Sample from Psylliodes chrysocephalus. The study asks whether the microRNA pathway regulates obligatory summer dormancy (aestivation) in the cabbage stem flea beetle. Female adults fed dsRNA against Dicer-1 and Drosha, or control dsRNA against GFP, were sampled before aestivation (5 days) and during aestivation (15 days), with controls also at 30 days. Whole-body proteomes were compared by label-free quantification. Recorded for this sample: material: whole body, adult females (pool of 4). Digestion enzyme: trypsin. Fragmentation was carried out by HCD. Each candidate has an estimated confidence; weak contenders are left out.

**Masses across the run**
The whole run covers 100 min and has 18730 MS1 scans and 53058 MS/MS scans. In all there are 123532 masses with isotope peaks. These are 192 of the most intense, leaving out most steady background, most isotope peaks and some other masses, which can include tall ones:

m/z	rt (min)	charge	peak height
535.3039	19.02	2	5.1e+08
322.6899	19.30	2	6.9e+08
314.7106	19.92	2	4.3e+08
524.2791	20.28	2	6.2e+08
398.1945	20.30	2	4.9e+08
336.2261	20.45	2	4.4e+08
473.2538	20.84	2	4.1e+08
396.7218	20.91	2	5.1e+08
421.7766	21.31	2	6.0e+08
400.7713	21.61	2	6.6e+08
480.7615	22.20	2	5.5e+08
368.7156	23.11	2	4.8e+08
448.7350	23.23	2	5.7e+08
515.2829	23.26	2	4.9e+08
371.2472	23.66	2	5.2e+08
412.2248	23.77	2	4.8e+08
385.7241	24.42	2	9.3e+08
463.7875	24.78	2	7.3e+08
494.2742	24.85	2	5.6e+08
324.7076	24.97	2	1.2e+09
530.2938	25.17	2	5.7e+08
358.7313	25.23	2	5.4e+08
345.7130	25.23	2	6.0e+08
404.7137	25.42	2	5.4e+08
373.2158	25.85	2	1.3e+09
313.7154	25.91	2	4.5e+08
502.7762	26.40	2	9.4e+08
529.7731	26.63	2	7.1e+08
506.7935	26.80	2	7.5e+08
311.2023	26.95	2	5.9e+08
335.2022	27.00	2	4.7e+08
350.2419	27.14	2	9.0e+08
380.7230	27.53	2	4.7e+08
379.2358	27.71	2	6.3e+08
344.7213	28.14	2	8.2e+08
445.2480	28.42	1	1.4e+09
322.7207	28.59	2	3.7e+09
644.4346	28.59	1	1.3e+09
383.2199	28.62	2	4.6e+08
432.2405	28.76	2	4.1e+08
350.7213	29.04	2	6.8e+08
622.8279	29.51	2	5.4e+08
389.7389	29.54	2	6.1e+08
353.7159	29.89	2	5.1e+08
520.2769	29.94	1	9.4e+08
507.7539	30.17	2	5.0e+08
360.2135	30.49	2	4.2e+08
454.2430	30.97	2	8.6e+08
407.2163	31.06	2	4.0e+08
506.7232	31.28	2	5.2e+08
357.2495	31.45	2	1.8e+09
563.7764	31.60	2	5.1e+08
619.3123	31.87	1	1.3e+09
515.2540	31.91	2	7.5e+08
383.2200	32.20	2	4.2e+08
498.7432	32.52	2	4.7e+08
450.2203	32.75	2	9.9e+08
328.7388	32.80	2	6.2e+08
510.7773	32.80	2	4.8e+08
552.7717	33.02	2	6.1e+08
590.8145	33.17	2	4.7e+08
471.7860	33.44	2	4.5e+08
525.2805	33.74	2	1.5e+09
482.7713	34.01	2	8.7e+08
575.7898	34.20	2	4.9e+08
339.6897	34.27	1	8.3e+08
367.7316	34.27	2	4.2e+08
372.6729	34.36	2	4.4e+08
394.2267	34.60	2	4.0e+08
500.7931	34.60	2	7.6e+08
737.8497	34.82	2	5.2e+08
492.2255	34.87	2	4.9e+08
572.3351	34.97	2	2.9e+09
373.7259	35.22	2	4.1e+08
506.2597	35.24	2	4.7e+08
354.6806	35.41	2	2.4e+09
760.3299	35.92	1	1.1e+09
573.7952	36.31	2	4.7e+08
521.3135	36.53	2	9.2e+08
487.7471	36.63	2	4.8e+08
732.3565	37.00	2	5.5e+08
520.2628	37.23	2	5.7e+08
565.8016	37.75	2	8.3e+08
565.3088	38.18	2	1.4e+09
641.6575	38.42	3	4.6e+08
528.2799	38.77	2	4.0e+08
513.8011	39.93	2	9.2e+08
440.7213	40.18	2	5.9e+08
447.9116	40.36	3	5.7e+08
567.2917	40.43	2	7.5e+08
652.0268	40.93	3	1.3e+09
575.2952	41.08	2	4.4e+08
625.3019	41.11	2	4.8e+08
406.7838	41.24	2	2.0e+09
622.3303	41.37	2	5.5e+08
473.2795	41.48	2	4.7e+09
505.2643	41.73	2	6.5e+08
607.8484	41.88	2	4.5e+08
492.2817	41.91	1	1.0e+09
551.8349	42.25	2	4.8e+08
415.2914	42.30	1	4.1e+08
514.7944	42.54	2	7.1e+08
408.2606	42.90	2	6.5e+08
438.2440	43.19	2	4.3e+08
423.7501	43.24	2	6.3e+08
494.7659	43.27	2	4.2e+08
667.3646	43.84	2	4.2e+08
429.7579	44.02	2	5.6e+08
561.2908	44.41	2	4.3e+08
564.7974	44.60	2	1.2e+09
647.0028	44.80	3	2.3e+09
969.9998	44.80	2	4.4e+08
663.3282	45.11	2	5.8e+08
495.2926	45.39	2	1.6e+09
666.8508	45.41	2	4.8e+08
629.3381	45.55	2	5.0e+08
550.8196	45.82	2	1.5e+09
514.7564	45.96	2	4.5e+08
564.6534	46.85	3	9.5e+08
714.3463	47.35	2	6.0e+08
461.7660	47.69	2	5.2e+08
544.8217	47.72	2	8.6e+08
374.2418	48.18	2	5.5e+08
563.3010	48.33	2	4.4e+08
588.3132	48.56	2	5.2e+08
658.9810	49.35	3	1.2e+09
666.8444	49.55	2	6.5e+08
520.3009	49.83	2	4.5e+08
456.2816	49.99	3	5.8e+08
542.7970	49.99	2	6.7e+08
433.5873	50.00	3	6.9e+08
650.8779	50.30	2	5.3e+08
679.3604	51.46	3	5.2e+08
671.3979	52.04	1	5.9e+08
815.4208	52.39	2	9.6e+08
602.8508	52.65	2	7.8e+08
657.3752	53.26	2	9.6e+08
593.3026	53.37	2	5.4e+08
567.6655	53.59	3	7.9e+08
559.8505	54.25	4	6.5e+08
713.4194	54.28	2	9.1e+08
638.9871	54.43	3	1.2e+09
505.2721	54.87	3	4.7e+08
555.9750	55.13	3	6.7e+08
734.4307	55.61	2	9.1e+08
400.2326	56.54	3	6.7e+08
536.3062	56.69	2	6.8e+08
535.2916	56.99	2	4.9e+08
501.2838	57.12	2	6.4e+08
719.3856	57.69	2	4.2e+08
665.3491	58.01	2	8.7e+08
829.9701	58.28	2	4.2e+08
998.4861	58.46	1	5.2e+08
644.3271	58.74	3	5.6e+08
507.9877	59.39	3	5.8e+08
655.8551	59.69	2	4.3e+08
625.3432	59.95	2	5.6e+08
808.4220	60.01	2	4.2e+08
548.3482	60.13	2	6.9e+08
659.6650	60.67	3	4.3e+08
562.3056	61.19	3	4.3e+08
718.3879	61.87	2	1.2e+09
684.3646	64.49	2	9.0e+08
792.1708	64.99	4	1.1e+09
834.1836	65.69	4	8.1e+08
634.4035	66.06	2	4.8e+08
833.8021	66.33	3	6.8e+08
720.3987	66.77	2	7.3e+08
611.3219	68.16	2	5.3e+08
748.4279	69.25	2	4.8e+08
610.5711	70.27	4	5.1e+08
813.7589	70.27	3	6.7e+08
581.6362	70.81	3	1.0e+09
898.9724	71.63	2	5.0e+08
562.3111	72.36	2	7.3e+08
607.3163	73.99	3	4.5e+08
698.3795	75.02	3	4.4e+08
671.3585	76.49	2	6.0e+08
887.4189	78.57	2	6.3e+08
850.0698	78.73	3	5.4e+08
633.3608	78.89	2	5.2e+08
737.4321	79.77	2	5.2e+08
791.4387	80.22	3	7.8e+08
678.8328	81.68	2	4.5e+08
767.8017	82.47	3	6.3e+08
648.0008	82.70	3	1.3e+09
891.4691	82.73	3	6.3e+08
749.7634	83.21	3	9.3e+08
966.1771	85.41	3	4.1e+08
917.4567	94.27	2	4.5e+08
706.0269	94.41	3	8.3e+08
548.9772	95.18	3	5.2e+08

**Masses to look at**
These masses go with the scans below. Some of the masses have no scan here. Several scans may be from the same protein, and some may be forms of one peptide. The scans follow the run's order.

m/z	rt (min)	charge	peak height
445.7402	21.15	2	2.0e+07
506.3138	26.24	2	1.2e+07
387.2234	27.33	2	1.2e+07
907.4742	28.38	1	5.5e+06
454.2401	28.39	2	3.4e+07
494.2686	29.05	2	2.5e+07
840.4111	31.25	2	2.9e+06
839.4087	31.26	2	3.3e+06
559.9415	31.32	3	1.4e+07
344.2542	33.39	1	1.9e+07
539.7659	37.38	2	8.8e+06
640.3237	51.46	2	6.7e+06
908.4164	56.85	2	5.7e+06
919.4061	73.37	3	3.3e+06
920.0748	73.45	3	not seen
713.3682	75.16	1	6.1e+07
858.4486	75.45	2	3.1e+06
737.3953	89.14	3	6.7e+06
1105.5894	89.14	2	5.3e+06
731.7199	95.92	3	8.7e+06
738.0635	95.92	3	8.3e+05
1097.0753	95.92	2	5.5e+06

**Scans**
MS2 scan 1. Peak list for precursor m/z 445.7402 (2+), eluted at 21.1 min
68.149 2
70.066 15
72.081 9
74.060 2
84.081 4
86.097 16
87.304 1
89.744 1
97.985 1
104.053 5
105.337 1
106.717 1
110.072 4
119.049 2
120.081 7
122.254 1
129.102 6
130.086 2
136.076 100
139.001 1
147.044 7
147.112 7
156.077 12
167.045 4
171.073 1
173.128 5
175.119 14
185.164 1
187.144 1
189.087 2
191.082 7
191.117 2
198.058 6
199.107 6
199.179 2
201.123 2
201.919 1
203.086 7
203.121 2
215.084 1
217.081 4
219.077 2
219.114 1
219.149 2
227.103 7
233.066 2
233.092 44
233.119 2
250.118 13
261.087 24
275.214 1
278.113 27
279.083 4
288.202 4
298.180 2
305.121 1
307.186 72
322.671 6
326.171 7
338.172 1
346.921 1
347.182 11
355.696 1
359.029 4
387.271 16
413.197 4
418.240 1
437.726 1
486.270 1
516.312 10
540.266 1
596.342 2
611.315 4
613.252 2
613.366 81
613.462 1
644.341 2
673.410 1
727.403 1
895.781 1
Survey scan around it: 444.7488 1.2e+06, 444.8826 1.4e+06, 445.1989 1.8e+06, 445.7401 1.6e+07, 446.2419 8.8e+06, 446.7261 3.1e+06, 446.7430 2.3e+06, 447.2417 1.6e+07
Ions assigned:
  175.119 y1
  288.202 y2
  387.271 y3
  516.312 y4
  613.366 y5
  307.186 y5(2+)
  727.403 y6
  278.113 b2
  596.342 y5-NH3
  298.180 y5-H2O(2+)
  355.696 y6-NH3(2+)
  261.087 b2-NH3
  250.118 a2
  199.107 internal PE-CO
  227.103 internal PE
  326.171 internal PEV
  70.066 Imm-P
  72.081 Imm-V
  86.097 Imm-L/I
  136.076 Imm-Y
Top candidate: YNPEVIR
ID confidence: 0.99
Alternatives: nothing close
Protein: Glucose-methanol-choline oxidoreductase N-terminal domain-containing protein (PSYICH_LOCUS8905, A0A9P0CX51)

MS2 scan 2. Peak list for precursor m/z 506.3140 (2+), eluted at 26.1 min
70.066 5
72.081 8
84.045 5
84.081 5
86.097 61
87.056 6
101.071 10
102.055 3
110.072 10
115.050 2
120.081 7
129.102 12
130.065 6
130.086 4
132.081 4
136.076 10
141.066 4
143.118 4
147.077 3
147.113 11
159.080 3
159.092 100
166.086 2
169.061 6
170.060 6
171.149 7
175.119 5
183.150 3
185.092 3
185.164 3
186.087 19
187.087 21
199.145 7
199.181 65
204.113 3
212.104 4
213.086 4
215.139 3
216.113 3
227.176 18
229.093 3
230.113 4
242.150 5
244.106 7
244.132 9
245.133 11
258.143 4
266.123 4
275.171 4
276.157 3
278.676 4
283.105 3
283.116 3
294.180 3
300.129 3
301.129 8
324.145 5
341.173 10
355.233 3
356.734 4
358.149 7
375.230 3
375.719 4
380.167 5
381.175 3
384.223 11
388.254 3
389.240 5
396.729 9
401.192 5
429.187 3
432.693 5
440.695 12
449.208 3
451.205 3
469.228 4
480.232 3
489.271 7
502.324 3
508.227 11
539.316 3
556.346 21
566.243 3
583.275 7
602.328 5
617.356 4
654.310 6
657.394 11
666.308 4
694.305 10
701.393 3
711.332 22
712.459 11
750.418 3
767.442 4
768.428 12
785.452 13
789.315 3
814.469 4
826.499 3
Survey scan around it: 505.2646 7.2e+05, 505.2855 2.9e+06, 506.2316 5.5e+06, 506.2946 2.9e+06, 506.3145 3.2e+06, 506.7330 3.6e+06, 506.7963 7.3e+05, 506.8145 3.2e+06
Ions assigned:
  147.113 y1
  275.171 y2
  388.254 y3
  556.346 y5
  278.676 y5(2+)
  657.394 y6
  785.452 y7
  227.176 b2
  355.233 b3
  129.102 y1-H2O
  130.086 y1-NH3
  258.143 y2-NH3
  539.316 y5-NH3
  767.442 y7-H2O
  768.428 y7-NH3
  384.223 y7-H2O(2+)
  199.181 a2
  70.066 Imm-P
  84.045 Imm-Q-NH3
  84.081 Imm-K-NH3
  86.097 Imm-L/I
  101.071 Imm-Q
Top candidate: LIQTPALQK
ID confidence: 0.98
Alternatives: nothing close
Protein: Glucose-methanol-choline oxidoreductase N-terminal domain-containing protein (PSYICH_LOCUS8905, A0A9P0CX51)

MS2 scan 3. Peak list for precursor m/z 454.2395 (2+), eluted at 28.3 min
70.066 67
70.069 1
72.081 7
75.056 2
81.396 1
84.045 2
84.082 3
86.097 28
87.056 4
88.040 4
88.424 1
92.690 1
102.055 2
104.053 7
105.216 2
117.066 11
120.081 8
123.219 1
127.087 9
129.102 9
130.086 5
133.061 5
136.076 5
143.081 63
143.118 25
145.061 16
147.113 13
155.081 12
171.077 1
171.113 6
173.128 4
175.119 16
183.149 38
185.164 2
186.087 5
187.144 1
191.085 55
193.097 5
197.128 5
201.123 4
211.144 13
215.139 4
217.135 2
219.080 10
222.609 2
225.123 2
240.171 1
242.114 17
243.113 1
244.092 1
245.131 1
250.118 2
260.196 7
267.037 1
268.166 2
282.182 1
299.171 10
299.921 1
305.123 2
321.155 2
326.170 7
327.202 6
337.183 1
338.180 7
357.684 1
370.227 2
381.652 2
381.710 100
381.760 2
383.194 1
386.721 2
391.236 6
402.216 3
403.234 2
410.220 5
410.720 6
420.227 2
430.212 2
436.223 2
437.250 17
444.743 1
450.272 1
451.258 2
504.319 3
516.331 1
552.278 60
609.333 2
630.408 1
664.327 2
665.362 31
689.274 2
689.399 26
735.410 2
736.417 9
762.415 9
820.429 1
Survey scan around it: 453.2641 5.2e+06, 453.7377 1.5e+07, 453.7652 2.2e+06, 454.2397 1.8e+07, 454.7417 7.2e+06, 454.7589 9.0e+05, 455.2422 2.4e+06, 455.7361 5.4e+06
Ions assigned:
  147.113 y1
  260.196 y2
  391.236 y3
  504.319 y4
  689.399 y6
  820.429 y7
  410.720 y7(2+)
  219.080 b2
  129.102 y1-H2O
  130.086 y1-NH3
  402.216 y7-NH3(2+)
  191.085 a2
  84.045 Imm-Q-NH3
  84.082 Imm-K-NH3
  86.097 Imm-L/I
  104.053 Imm-M
Top candidate: SMGQIMLK
ID confidence: 0.99
Alternatives: nothing close
Protein: Glucose-methanol-choline oxidoreductase N-terminal domain-containing protein (PSYICH_LOCUS8905, A0A9P0CX51)

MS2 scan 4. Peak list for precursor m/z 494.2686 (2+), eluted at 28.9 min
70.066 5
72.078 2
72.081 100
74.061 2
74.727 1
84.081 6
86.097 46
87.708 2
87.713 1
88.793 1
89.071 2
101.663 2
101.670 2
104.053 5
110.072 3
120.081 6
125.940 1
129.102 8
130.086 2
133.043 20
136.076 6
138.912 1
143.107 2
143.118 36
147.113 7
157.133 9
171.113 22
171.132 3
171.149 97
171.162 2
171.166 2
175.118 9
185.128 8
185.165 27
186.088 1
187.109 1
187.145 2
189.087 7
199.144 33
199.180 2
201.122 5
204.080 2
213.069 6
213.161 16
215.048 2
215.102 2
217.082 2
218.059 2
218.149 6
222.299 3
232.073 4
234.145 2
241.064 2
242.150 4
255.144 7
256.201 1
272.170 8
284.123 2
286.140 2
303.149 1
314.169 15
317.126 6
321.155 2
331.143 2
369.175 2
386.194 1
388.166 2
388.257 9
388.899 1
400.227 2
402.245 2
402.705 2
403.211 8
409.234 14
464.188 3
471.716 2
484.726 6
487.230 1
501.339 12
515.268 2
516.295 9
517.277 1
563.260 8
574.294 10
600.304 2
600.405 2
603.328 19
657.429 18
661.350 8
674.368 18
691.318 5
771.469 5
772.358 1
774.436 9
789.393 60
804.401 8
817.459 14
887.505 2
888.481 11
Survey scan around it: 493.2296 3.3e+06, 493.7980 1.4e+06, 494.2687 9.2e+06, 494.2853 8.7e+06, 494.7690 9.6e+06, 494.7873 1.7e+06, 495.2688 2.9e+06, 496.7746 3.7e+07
Ions assigned:
  175.118 y1
  272.170 y2
  403.211 y3
  516.295 y4
  603.328 y5
  674.368 y6
  789.393 y7
  199.144 b2
  314.169 b3
  255.144 y2-NH3
  772.358 y7-NH3
  386.194 y7-H2O(2+)
  171.149 a2
  187.109 internal VD-CO
  201.122 internal SI
  215.102 internal VD
  286.140 internal VDA
  70.066 Imm-P
  72.081 Imm-V
  86.097 Imm-L/I
  104.053 Imm-M
Top candidate: VVDASIMPR
ID confidence: 0.99
Alternatives: nothing close
Protein: Glucose-methanol-choline oxidoreductase N-terminal domain-containing protein (PSYICH_LOCUS8905, A0A9P0CX51)
Probably mixed in: VAC(cam)GVIGLAK, 2+, precursor 494.29. Ions: y1 147.113, b2 171.113, y2 218.149, b3 331.143, b4 388.166, y4 388.257, b5 487.230, y5 501.339, y6 600.405, y7 657.429, y8 817.459

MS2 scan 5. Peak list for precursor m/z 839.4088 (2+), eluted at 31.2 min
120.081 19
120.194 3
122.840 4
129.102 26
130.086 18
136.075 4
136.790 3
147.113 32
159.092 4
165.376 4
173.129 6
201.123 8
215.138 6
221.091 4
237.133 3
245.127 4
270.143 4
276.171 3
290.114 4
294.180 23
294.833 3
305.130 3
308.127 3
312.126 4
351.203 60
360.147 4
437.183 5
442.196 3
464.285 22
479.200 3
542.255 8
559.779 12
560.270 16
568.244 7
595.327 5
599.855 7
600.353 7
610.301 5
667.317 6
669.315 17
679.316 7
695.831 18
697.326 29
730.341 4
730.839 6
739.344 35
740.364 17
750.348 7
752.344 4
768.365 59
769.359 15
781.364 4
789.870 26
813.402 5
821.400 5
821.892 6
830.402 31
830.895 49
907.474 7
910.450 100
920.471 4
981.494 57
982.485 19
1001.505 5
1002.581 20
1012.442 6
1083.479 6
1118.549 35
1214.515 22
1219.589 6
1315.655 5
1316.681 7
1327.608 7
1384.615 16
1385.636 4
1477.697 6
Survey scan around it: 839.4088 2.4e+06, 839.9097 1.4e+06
Ions assigned:
  147.113 y1
  294.180 y2
  351.203 y3
  464.285 y4
  595.327 y5
  813.402 y7
  910.450 y8
  981.494 y9
  1118.549 y10
  559.779 y10(2+)
  1219.589 y11
  610.301 y11(2+)
  667.317 y12(2+)
  695.831 y13(2+)
  1477.697 y14
  739.344 y14(2+)
  789.870 y15(2+)
  201.123 b2
  560.270 b6
  697.326 b7
  768.365 b8
  1083.479 b11
  542.255 b11(2+)
  1214.515 b12
  1327.608 b13
  1384.615 b14
  129.102 y1-H2O
  130.086 y1-NH3
  276.171 y2-H2O
  1315.655 y12-H2O
  730.341 y14-H2O(2+)
  730.839 y14-NH3(2+)
  781.364 y15-NH3(2+)
  270.143 b3-H2O
  442.196 b5-NH3
  679.316 b7-H2O
  750.348 b8-H2O
  173.129 a2
  740.364 a8
  830.402 p-H2O(2+)
  830.895 p-NH3(2+)
  120.081 Imm-F
Top candidate: VTSGNTHAPSMMIGFK
ID confidence: 0.99
Alternatives: nothing close
Protein: Glucose-methanol-choline oxidoreductase N-terminal domain-containing protein (PSYICH_LOCUS8905, A0A9P0CX51)

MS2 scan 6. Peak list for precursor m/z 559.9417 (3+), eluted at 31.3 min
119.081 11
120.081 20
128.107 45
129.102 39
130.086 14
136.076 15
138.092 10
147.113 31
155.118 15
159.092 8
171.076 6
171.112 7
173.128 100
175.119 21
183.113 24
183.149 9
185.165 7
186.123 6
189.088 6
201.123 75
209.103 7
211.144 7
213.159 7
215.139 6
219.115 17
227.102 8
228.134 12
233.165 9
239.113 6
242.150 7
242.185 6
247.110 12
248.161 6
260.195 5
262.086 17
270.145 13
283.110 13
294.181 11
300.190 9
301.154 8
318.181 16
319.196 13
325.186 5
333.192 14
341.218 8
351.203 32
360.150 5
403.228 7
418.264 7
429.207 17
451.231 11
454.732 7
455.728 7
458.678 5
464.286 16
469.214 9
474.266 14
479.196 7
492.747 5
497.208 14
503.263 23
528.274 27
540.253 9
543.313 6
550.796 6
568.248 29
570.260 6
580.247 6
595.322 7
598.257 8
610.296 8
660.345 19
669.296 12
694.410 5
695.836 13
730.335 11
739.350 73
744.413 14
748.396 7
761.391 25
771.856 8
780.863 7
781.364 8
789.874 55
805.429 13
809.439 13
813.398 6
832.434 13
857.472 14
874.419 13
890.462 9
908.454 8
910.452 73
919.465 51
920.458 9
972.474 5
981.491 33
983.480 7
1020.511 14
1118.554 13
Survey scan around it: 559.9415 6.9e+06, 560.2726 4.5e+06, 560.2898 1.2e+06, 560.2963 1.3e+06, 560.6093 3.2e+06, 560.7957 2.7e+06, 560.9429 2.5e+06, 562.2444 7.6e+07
Same neutral mass as scan 5, at another charge and at about the same time. Recurring here: that scan's y7, y8, y9, y10, y11(2+), y13(2+), y14(2+) and y15(2+).
Ions assigned:
  147.113 y1
  294.181 y2
  351.203 y3
  464.286 y4
  595.322 y5
  813.398 y7
  910.452 y8
  455.728 y8(2+)
  981.491 y9
  1118.554 y10
  610.296 y11(2+)
  695.836 y13(2+)
  739.350 y14(2+)
  789.874 y15(2+)
  201.123 b2
  129.102 y1-H2O
  130.086 y1-NH3
  333.192 y3-H2O
  780.863 y15-H2O(2+)
  781.364 y15-NH3(2+)
  183.113 b2-H2O
  270.145 b3-H2O
  173.128 a2
  171.076 internal TS-H2O
  171.112 internal IG
  189.088 internal TS
  209.103 internal HA
  239.113 internal TH
  318.181 internal IGF
  360.150 internal TSGN
  120.081 Imm-F
Top candidate: VTSGNTHAPSMMIGFK
ID confidence: 0.99
Alternatives: nothing close
Protein: Glucose-methanol-choline oxidoreductase N-terminal domain-containing protein (PSYICH_LOCUS8905, A0A9P0CX51)
Probably mixed in: VTSATWALDR, 2+, precursor 560.29. Ions: y1 175.119, y3 403.228, y4 474.266, y5 660.345, y6 761.391, y7 832.434, y8 919.465, y9 1020.511

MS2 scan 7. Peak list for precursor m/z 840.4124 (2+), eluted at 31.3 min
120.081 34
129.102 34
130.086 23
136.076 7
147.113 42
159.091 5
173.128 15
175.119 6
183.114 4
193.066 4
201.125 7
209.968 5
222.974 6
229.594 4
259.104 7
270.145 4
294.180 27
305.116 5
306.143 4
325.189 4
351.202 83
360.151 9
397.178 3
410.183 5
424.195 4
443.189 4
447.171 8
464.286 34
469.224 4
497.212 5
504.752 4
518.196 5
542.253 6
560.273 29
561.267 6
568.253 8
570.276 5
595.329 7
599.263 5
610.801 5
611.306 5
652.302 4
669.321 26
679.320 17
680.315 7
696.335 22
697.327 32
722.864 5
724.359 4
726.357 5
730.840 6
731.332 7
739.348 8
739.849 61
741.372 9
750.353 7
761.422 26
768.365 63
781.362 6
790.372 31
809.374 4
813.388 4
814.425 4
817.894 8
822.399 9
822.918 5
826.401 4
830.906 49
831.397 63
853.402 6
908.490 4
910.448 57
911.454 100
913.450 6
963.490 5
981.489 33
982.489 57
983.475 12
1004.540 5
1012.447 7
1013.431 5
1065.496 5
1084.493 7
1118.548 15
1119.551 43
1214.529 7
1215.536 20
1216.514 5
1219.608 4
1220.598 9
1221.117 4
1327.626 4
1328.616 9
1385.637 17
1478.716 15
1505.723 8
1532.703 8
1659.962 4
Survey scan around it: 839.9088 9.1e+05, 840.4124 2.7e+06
Ions assigned:
  147.113 y1
  294.180 y2
  351.202 y3
  464.286 y4
  595.329 y5
  726.357 y6
  813.388 y7
  910.448 y8
  981.489 y9
  1118.548 y10
  1219.608 y11
  739.348 y14(2+)
  201.125 b2
  560.273 b6
  697.327 b7
  768.365 b8
  542.253 b11(2+)
  1214.529 b12
  1327.626 b13
  129.102 y1-H2O
  130.086 y1-NH3
  963.490 y9-H2O
  730.840 y14-NH3(2+)
  781.362 y15-NH3(2+)
  183.114 b2-H2O
  270.145 b3-H2O
  679.320 b7-H2O
  750.353 b8-H2O
  1065.496 b11-H2O
  599.263 b12-NH3(2+)
  173.128 a2
  830.906 p-NH3(2+)
  259.104 internal SGN
  360.151 internal TSGN
  424.195 internal NTHA
  447.171 internal PSMM
  120.081 Imm-F
  739.849 y14(2+) iso1
  911.454 y8 iso1
  982.489 y9 iso1
  1119.551 y10 iso1
  1215.536 b12 iso1
Top candidate: VTSGNTHAPSMMIGFK isolated at M+2
ID confidence: 0.99
Alternatives: nothing close
Protein: Glucose-methanol-choline oxidoreductase N-terminal domain-containing protein (PSYICH_LOCUS8905, A0A9P0CX51)

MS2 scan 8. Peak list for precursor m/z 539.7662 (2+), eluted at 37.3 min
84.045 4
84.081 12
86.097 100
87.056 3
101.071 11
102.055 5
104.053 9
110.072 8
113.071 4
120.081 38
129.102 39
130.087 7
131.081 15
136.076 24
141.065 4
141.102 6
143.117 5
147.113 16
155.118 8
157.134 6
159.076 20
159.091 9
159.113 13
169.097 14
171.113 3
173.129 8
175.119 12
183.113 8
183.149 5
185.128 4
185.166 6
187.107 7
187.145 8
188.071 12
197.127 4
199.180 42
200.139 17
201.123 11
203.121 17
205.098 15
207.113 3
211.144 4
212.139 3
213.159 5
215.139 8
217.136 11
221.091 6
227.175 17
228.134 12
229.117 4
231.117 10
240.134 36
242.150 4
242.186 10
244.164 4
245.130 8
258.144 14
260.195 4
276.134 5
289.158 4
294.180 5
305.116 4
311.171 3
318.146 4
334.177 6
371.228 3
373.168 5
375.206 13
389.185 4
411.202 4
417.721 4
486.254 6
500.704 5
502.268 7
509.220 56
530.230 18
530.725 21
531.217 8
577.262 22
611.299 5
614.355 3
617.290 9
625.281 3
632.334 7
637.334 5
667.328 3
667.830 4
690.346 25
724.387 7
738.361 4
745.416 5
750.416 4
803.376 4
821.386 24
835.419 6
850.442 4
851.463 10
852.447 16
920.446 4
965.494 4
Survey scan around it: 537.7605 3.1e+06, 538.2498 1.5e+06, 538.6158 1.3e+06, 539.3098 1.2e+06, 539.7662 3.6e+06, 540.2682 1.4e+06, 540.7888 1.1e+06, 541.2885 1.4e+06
Ions assigned:
  205.098 y1
  577.262 y4
  690.346 y5
  821.386 y6
  411.202 y6(2+)
  920.446 y7
  159.076 b2
  258.144 b3
  389.185 b4
  502.268 b5
  803.376 y6-H2O
  141.065 b2-H2O
  240.134 b3-H2O
  131.081 a2
  318.146 internal SVM
  371.228 internal IKE
  486.254 internal IKED
  84.045 Imm-E-H2O
  84.081 Imm-K-NH3
  86.097 Imm-L/I
  102.055 Imm-E
  104.053 Imm-M
  159.091 Imm-W
Top candidate: ASVMIKEDW
ID confidence: 0.98
Alternatives: nothing close
Protein: Glucose-methanol-choline oxidoreductase N-terminal domain-containing protein (PSYICH_LOCUS8905, A0A9P0CX51)

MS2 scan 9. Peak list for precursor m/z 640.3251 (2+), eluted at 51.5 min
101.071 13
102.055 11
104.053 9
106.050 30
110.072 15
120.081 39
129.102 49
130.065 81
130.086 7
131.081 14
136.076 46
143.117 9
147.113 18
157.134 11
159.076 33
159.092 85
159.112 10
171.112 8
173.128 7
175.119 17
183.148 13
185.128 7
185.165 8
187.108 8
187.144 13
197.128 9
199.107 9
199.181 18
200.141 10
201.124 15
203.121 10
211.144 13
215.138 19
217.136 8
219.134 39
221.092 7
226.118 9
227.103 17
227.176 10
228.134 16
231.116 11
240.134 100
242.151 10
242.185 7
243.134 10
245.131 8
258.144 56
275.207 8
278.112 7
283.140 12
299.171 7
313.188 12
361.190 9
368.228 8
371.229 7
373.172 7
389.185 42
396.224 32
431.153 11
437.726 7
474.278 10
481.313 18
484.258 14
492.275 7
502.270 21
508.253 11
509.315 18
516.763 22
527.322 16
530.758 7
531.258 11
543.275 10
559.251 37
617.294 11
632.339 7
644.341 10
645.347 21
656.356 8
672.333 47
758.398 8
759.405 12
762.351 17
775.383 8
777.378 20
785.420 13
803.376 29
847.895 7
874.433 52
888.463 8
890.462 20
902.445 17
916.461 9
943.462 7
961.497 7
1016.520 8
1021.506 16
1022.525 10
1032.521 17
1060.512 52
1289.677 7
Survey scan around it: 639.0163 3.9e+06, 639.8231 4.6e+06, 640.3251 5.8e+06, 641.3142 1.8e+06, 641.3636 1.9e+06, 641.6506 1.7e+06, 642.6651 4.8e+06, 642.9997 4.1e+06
Ions assigned:
  106.050 y1
  219.134 y2
  777.378 y6
  890.462 y7
  1021.506 y8
  159.076 b2
  258.144 b3
  389.185 b4
  502.270 b5
  759.405 b7
  874.433 b8
  1060.512 b9
  530.758 b9(2+)
  201.124 y2-H2O
  240.134 b3-H2O
  484.258 b5-H2O
  131.081 a2
  361.190 a4
  474.278 a5
  1032.521 a9
  371.229 internal IKE
  373.172 internal KED
  431.153 internal EDW
  559.251 internal KEDW
  102.055 Imm-E
  104.053 Imm-M
  159.092 Imm-W
  531.258 b9(2+) iso1
Top candidate: ASVMIKEDWLS isolated at M+1
ID confidence: 0.99
Alternatives: nothing close
Protein: Glucose-methanol-choline oxidoreductase N-terminal domain-containing protein (PSYICH_LOCUS8905, A0A9P0CX51)

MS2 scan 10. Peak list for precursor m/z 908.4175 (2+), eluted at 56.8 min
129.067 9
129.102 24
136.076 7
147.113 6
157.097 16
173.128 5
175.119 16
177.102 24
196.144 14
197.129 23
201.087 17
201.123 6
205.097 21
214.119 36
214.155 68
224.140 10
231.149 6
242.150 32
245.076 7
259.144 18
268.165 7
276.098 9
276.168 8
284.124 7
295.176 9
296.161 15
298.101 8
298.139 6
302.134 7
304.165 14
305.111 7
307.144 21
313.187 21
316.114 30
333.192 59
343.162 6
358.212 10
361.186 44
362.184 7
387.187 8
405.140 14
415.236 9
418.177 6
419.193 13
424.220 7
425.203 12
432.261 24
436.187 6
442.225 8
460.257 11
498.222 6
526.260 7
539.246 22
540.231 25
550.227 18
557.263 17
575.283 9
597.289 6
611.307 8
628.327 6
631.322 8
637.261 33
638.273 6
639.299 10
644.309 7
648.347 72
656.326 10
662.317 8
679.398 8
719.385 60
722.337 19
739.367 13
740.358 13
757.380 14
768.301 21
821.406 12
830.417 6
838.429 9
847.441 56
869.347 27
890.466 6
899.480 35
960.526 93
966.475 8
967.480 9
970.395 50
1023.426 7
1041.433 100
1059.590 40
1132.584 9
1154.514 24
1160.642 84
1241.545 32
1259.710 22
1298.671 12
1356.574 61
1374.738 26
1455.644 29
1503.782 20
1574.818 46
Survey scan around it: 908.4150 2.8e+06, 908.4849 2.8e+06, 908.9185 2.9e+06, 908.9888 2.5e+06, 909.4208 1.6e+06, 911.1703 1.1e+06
Ions assigned:
  147.113 y1
  307.144 y2
  436.187 y3
  550.227 y4
  637.261 y5
  768.301 y6
  869.347 y7
  970.395 y8
  1041.433 y9
  1154.514 y10
  1241.545 y11
  1356.574 y12
  1455.644 y13
  157.097 b2
  214.119 b3
  361.186 b4
  460.257 b5
  575.283 b6
  662.317 b7
  418.177 y3-H2O
  1023.426 y9-H2O
  644.309 b7-H2O
  757.380 b8-H2O
  129.102 a2
  333.192 a4
  432.261 a5
  284.124 internal VDS-H2O
  302.134 internal VDS
  304.165 internal VGF
  387.187 internal DSIA
  419.193 internal GFVD
Top candidate: GVGFVDSIATTMSNEC(cam)K
ID confidence: 0.99
Alternatives: nothing close
Protein: Glucose-methanol-choline oxidoreductase N-terminal domain-containing protein (PSYICH_LOCUS8905, A0A9P0CX51)

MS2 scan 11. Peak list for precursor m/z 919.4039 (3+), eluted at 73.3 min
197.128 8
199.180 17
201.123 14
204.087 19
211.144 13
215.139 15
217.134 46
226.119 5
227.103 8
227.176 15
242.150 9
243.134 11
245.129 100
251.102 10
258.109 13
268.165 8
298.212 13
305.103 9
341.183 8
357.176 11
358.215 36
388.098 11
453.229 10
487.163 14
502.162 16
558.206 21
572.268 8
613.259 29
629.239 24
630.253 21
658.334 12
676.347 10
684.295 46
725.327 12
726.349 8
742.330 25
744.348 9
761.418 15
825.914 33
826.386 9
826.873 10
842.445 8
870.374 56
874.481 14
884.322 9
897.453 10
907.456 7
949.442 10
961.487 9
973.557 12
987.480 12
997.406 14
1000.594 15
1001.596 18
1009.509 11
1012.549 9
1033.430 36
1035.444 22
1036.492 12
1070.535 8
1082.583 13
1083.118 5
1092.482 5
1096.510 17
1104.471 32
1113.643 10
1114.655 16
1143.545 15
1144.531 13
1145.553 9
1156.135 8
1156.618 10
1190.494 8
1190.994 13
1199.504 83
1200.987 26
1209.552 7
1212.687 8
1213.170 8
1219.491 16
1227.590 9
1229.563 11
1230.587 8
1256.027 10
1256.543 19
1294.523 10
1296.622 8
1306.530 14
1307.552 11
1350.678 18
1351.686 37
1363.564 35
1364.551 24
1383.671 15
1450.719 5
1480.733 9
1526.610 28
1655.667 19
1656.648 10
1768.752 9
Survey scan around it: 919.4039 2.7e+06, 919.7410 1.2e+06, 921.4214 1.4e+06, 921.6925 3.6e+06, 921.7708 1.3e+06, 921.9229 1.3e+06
Ions assigned:
  453.229 y3
  613.259 y4
  684.295 y5
  870.374 y6
  1033.430 y7
  1104.471 y8
  1219.491 y9
  1306.530 y10
  1363.564 y11
  1526.610 y12
  1655.667 y13
  1768.752 y14
  1199.504 y19(2+)
  1256.027 y20(2+)
  245.129 b2
  358.215 b3
  744.348 b6
  987.480 b8
  1229.563 b10
  725.327 b12(2+)
  1190.494 y19-H2O(2+)
  1190.994 y19-NH3(2+)
  217.134 a2
  211.144 internal PI
  215.139 internal LE-CO
  227.103 internal PE
  243.134 internal LE
  502.162 internal PEC(cam)D
  630.253 internal PEC(cam)DK
Top candidate: FPIPEC(cam)DKLEYGSDAYWAC(cam)FMR isolated at M+1
ID confidence: 0.99
Alternatives: nothing close
Protein: Glucose-methanol-choline oxidoreductase N-terminal domain-containing protein (PSYICH_LOCUS8905, A0A9P0CX51)

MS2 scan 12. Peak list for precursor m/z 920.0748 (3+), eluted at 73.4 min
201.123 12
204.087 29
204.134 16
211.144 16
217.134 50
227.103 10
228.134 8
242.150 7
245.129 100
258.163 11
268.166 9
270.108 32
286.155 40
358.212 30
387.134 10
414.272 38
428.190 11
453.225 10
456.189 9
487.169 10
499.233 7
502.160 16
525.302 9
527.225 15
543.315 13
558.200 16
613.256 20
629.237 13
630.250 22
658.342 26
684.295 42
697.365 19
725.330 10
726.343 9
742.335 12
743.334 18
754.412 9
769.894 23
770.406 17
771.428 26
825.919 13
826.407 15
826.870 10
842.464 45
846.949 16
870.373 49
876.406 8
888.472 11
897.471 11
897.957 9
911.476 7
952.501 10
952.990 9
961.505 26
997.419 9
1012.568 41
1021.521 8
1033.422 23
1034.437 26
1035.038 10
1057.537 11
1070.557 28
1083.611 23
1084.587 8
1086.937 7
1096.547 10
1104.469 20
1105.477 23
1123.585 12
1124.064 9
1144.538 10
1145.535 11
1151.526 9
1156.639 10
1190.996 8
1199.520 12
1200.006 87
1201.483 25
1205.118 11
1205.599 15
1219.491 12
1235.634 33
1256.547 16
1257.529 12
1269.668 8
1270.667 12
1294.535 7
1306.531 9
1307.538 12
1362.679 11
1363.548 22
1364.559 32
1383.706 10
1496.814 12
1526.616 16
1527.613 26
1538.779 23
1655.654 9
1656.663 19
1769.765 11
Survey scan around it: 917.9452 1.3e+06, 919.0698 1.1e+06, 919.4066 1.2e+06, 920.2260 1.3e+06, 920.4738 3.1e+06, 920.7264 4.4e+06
Ions assigned:
  453.225 y3
  613.256 y4
  684.295 y5
  870.373 y6
  1033.422 y7
  1104.469 y8
  1219.491 y9
  1306.531 y10
  1363.548 y11
  1526.616 y12
  1655.654 y13
  245.129 b2
  358.212 b3
  725.330 b12(2+)
  1201.483 y9-H2O
  997.419 y16-H2O(2+)
  1190.996 y19-NH3(2+)
  217.134 a2
  387.134 internal PEC(cam)
  502.160 internal PEC(cam)D
  630.250 internal PEC(cam)DK
  743.334 internal PEC(cam)DKL
  1105.477 y8 iso1
  1307.538 y10 iso1
  1364.559 y11 iso1
  1527.613 y12 iso1
  1656.663 y13 iso1
Top candidate: FPIPEC(cam)DKLEYGSDAYWAC(cam)FMR isolated at M+3
ID confidence: 0.99
Alternatives: nothing close
Protein: Glucose-methanol-choline oxidoreductase N-terminal domain-containing protein (PSYICH_LOCUS8905, A0A9P0CX51)

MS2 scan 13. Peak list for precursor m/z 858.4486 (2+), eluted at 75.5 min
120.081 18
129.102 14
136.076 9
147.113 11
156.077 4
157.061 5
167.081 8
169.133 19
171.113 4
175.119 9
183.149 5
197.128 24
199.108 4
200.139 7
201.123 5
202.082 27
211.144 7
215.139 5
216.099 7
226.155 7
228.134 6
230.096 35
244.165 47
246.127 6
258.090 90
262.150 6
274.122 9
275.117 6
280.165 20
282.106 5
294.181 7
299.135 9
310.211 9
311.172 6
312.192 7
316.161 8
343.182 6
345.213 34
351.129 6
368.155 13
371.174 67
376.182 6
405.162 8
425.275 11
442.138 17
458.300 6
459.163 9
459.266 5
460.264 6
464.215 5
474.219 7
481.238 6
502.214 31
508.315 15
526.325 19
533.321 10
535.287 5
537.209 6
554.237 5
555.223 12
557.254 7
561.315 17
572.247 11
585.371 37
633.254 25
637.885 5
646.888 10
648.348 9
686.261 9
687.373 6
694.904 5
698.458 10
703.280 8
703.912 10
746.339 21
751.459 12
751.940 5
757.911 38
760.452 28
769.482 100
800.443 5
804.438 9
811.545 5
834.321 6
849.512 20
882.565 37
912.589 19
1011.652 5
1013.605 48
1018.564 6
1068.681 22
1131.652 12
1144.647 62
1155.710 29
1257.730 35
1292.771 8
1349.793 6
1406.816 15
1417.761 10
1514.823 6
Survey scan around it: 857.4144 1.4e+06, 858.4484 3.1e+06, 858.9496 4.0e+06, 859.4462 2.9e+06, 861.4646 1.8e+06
Ions assigned:
  147.113 y1
  244.165 y2
  345.213 y3
  458.300 y4
  769.482 y7
  882.565 y8
  1013.605 y9
  1144.647 y10
  1257.730 y11
  1417.761 y12
  1514.823 y13
  757.911 y13(2+)
  202.082 b2
  299.135 b3
  459.163 b4
  572.247 b5
  129.102 y1-H2O
  226.155 y2-H2O
  282.106 b3-NH3
  442.138 b4-NH3
  554.237 b5-H2O
  555.223 b5-NH3
  686.261 b6-NH3
  294.181 internal IPT-H2O
  312.192 internal IPT
  371.174 internal PC(cam)L
  405.162 internal C(cam)LM
  425.275 internal IPTL
  502.214 internal PC(cam)LM
  526.325 internal PTLLT
  633.254 internal PC(cam)LMM
  746.339 internal PC(cam)LMMI
Top candidate: SNPC(cam)LMMIPTLLTPK
ID confidence: 0.99
Alternatives: nothing close
Protein: Glucose-methanol-choline oxidoreductase N-terminal domain-containing protein (PSYICH_LOCUS8905, A0A9P0CX51)

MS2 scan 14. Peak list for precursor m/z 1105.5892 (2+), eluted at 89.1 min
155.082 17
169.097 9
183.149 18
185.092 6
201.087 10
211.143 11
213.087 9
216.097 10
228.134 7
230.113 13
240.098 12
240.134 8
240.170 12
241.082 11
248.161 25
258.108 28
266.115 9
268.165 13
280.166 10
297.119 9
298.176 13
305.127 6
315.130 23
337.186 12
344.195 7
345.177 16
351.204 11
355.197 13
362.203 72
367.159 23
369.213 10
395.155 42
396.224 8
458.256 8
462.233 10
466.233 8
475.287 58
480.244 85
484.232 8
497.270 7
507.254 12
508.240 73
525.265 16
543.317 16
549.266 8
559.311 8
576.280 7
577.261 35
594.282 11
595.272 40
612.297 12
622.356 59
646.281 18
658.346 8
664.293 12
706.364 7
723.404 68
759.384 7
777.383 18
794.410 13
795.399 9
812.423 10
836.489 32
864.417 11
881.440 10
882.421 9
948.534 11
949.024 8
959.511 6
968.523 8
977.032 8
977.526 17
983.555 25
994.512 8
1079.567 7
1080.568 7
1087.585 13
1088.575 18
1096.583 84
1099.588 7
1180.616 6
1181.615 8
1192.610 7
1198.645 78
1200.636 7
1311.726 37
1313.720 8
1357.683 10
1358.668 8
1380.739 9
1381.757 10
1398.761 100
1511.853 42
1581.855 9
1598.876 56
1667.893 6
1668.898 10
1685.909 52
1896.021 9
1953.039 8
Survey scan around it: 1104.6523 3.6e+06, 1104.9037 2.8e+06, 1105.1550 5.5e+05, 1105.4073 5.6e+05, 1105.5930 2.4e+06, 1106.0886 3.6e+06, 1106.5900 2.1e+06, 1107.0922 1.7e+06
Ions assigned:
  248.161 y2
  362.203 y3
  475.287 y4
  622.356 y5
  723.404 y6
  836.489 y7
  983.555 y8
  1198.645 y10
  1311.726 y11
  1398.761 y12
  1511.853 y13
  1598.876 y14
  1685.909 y15
  948.534 y17(2+)
  977.032 y18(2+)
  258.108 b2
  315.130 b3
  525.265 b5
  612.297 b6
  812.423 b8
  344.195 y3-H2O
  345.177 y3-NH3
  458.256 y4-NH3
  1080.568 y9-NH3
  1181.615 y10-NH3
  1380.739 y12-H2O
  1581.855 y14-NH3
  1667.893 y15-H2O
  1668.898 y15-NH3
  968.523 y18-NH3(2+)
  240.098 b2-H2O
  241.082 b2-NH3
  297.119 b3-H2O
  395.155 b4-NH3
  507.254 b5-H2O
  508.240 b5-NH3
  594.282 b6-H2O
  595.272 b6-NH3
  794.410 b8-H2O
  881.440 b9-H2O
  882.421 b9-NH3
  994.512 b10-H2O
  230.113 a2
  497.270 a5
  1096.583 p-H2O(2+)
  155.082 internal GP
  183.149 internal PL-CO
  211.143 internal PL
  216.097 internal TN
  228.134 internal LN
  268.165 internal GPL
  280.166 internal PLS-H2O
  298.176 internal PLS
  355.197 internal GPLS
  977.526 y18(2+) iso1
Top candidate: QEGPLSSLSLTNFLTFLNTK
ID confidence: 0.99
Alternatives: nothing close
Protein: Glucose-methanol-choline oxidoreductase N-terminal domain-containing protein (PSYICH_LOCUS8905, A0A9P0CX51)

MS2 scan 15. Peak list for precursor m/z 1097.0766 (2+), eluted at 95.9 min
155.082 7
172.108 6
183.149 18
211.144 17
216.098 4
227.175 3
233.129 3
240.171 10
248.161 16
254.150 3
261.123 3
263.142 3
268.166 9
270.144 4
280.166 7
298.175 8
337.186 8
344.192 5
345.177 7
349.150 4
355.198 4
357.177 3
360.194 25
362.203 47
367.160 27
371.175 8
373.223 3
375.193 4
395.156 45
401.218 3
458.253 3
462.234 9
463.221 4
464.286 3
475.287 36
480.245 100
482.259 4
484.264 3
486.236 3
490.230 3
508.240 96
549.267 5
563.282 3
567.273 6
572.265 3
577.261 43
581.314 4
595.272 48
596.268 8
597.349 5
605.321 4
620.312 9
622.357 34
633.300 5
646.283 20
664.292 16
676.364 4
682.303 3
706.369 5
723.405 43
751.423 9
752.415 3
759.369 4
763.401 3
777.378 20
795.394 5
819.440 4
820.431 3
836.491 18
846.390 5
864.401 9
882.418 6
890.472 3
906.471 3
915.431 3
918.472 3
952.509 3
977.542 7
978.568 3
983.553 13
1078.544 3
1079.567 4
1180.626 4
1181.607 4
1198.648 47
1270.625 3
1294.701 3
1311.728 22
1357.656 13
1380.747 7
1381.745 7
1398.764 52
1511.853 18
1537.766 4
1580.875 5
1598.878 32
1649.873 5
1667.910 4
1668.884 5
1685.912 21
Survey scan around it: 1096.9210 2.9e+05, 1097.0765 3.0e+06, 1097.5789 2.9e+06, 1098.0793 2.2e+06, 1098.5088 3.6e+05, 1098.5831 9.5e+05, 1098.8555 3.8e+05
Relative to scan 14, this peptide measures about 17.03 Da lighter. Shared peaks include scan 14's y7, y8, y10, y11, y12, y13, y14 and y15. Moved by the same mass: that scan's b5 to 508.240, b6 to 595.272, b8 to 795.394.
Ions assigned:
  248.161 y2
  362.203 y3
  475.287 y4
  622.357 y5
  723.405 y6
  836.491 y7
  983.553 y8
  1198.648 y10
  1311.728 y11
  1398.764 y12
  1511.853 y13
  1598.878 y14
  1685.912 y15
  395.156 b4
  508.240 b5
  595.272 b6
  682.303 b7
  795.394 b8
  882.418 b9
  1357.656 b13
  344.192 y3-H2O
  345.177 y3-NH3
  1180.626 y10-H2O
  1294.701 y11-NH3
  1380.747 y12-H2O
  1381.745 y12-NH3
  1580.875 y14-H2O
  1667.910 y15-H2O
  1668.884 y15-NH3
  490.230 b5-H2O
  577.261 b6-H2O
  664.292 b7-H2O
  777.378 b8-H2O
  1078.544 b11-H2O
  367.160 a4
  480.245 a5
  567.273 a6
  155.082 internal GP
  183.149 internal PL-CO
  211.144 internal PL
  216.098 internal TN
  268.166 internal GPL
  280.166 internal PLS-H2O
  298.175 internal PLS
  355.198 internal GPLS
Top candidate: (pyro)-QEGPLSSLSLTNFLTFLNTK
ID confidence: 0.99
Alternatives: nothing close
Protein: Glucose-methanol-choline oxidoreductase N-terminal domain-containing protein (PSYICH_LOCUS8905, A0A9P0CX51)

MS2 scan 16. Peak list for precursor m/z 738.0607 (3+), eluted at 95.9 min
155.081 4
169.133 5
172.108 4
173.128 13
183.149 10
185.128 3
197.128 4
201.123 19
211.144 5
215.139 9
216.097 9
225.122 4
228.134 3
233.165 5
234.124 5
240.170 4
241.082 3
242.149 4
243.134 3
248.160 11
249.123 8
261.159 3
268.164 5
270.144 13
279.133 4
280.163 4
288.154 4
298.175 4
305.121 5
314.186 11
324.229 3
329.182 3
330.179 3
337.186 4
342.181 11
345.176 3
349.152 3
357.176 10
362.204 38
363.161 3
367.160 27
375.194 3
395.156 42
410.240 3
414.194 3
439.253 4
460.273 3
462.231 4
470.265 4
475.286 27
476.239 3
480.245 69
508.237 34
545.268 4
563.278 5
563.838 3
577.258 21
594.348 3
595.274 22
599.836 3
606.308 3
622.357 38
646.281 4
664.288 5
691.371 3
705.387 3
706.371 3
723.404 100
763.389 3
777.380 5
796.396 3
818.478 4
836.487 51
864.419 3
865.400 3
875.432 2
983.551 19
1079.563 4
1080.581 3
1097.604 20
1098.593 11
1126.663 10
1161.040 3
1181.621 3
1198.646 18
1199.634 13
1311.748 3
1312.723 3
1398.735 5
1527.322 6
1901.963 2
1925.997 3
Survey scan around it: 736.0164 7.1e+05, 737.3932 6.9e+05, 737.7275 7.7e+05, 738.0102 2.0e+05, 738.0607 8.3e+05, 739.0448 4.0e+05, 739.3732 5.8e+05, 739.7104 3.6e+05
Ions assigned:
  248.160 y2
  362.204 y3
  475.286 y4
  622.357 y5
  723.404 y6
  836.487 y7
  983.551 y8
  1097.604 y9
  1198.646 y10
  599.836 y10(2+)
  1311.748 y11
  345.176 y3-NH3
  705.387 y6-H2O
  706.371 y6-NH3
  818.478 y7-H2O
  410.240 y7-NH3(2+)
  1080.581 y9-NH3
  1181.621 y10-NH3
  691.371 y12-NH3(2+)
  241.082 b2-H2O
  395.156 b4-H2O
  508.237 b5-H2O
  595.274 b6-H2O
  155.081 internal GP
  173.128 internal LS-CO
  183.149 internal PL-CO
  197.128 internal LT-H2O
  201.123 internal LS
  211.144 internal PL
  215.139 internal LT
  216.097 internal TN
  228.134 internal LN
  233.165 internal FL-CO
  249.123 internal TF
  261.159 internal FL
  268.164 internal GPL
  270.144 internal LSS-H2O
  280.163 internal PLS-H2O
  288.154 internal LSS
  298.175 internal PLS
  329.182 internal LTN
Top candidate: Q(deam)EGPLSSLSLTNFLTFLNTK isolated at M+1
ID confidence: 0.65
Alternatives: QEGPLSSLSLTNFLTFLNTK isolated at M+2, probability 0.25
Protein: Glucose-methanol-choline oxidoreductase N-terminal domain-containing protein (PSYICH_LOCUS8905, A0A9P0CX51)

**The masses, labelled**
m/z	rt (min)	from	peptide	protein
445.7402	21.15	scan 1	YNPEVIR	Glucose-methanol-choline oxidoreductase N-terminal domain-containing protein (A0A9P0CX51)
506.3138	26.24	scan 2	LIQTPALQK	Glucose-methanol-choline oxidoreductase N-terminal domain-containing protein (A0A9P0CX51)
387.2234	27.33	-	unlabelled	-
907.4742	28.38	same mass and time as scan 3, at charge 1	SMGQIMLK	Glucose-methanol-choline oxidoreductase N-terminal domain-containing protein (A0A9P0CX51)
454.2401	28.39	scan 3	SMGQIMLK	Glucose-methanol-choline oxidoreductase N-terminal domain-containing protein (A0A9P0CX51)
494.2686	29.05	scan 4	VVDASIMPR	Glucose-methanol-choline oxidoreductase N-terminal domain-containing protein (A0A9P0CX51)
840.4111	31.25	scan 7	VTSGNTHAPSMMIGFK isolated at M+2	Glucose-methanol-choline oxidoreductase N-terminal domain-containing protein (A0A9P0CX51)
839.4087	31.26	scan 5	VTSGNTHAPSMMIGFK	Glucose-methanol-choline oxidoreductase N-terminal domain-containing protein (A0A9P0CX51)
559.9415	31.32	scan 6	VTSGNTHAPSMMIGFK	Glucose-methanol-choline oxidoreductase N-terminal domain-containing protein (A0A9P0CX51)
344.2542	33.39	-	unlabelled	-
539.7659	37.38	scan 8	ASVMIKEDW	Glucose-methanol-choline oxidoreductase N-terminal domain-containing protein (A0A9P0CX51)
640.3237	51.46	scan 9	ASVMIKEDWLS isolated at M+1	Glucose-methanol-choline oxidoreductase N-terminal domain-containing protein (A0A9P0CX51)
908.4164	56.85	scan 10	GVGFVDSIATTMSNEC(cam)K	Glucose-methanol-choline oxidoreductase N-terminal domain-containing protein (A0A9P0CX51)
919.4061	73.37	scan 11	FPIPEC(cam)DKLEYGSDAYWAC(cam)FMR isolated at M+1	Glucose-methanol-choline oxidoreductase N-terminal domain-containing protein (A0A9P0CX51)
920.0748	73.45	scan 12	FPIPEC(cam)DKLEYGSDAYWAC(cam)FMR isolated at M+3	Glucose-methanol-choline oxidoreductase N-terminal domain-containing protein (A0A9P0CX51)
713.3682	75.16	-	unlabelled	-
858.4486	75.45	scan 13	SNPC(cam)LMMIPTLLTPK	Glucose-methanol-choline oxidoreductase N-terminal domain-containing protein (A0A9P0CX51)
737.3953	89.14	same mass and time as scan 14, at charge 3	QEGPLSSLSLTNFLTFLNTK	Glucose-methanol-choline oxidoreductase N-terminal domain-containing protein (A0A9P0CX51)
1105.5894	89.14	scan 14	QEGPLSSLSLTNFLTFLNTK	Glucose-methanol-choline oxidoreductase N-terminal domain-containing protein (A0A9P0CX51)
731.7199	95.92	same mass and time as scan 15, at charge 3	(pyro)-QEGPLSSLSLTNFLTFLNTK	Glucose-methanol-choline oxidoreductase N-terminal domain-containing protein (A0A9P0CX51)
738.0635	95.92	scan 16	Q(deam)EGPLSSLSLTNFLTFLNTK isolated at M+1 (uncertain)	Glucose-methanol-choline oxidoreductase N-terminal domain-containing protein (A0A9P0CX51)
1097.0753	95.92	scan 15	(pyro)-QEGPLSSLSLTNFLTFLNTK	Glucose-methanol-choline oxidoreductase N-terminal domain-containing protein (A0A9P0CX51)

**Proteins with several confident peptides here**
- Scans 1, 2, 3, 4, 5, 6, 7, 8, 9, 10, 11, 12, 13, 14, 15 and 16: 11 peptides of Glucose-methanol-choline oxidoreductase N-terminal domain-containing protein (PSYICH_LOCUS8905, A0A9P0CX51). These scans cover residues 379-398, 427-466, 502-539 and 577-612 of its 612 residues.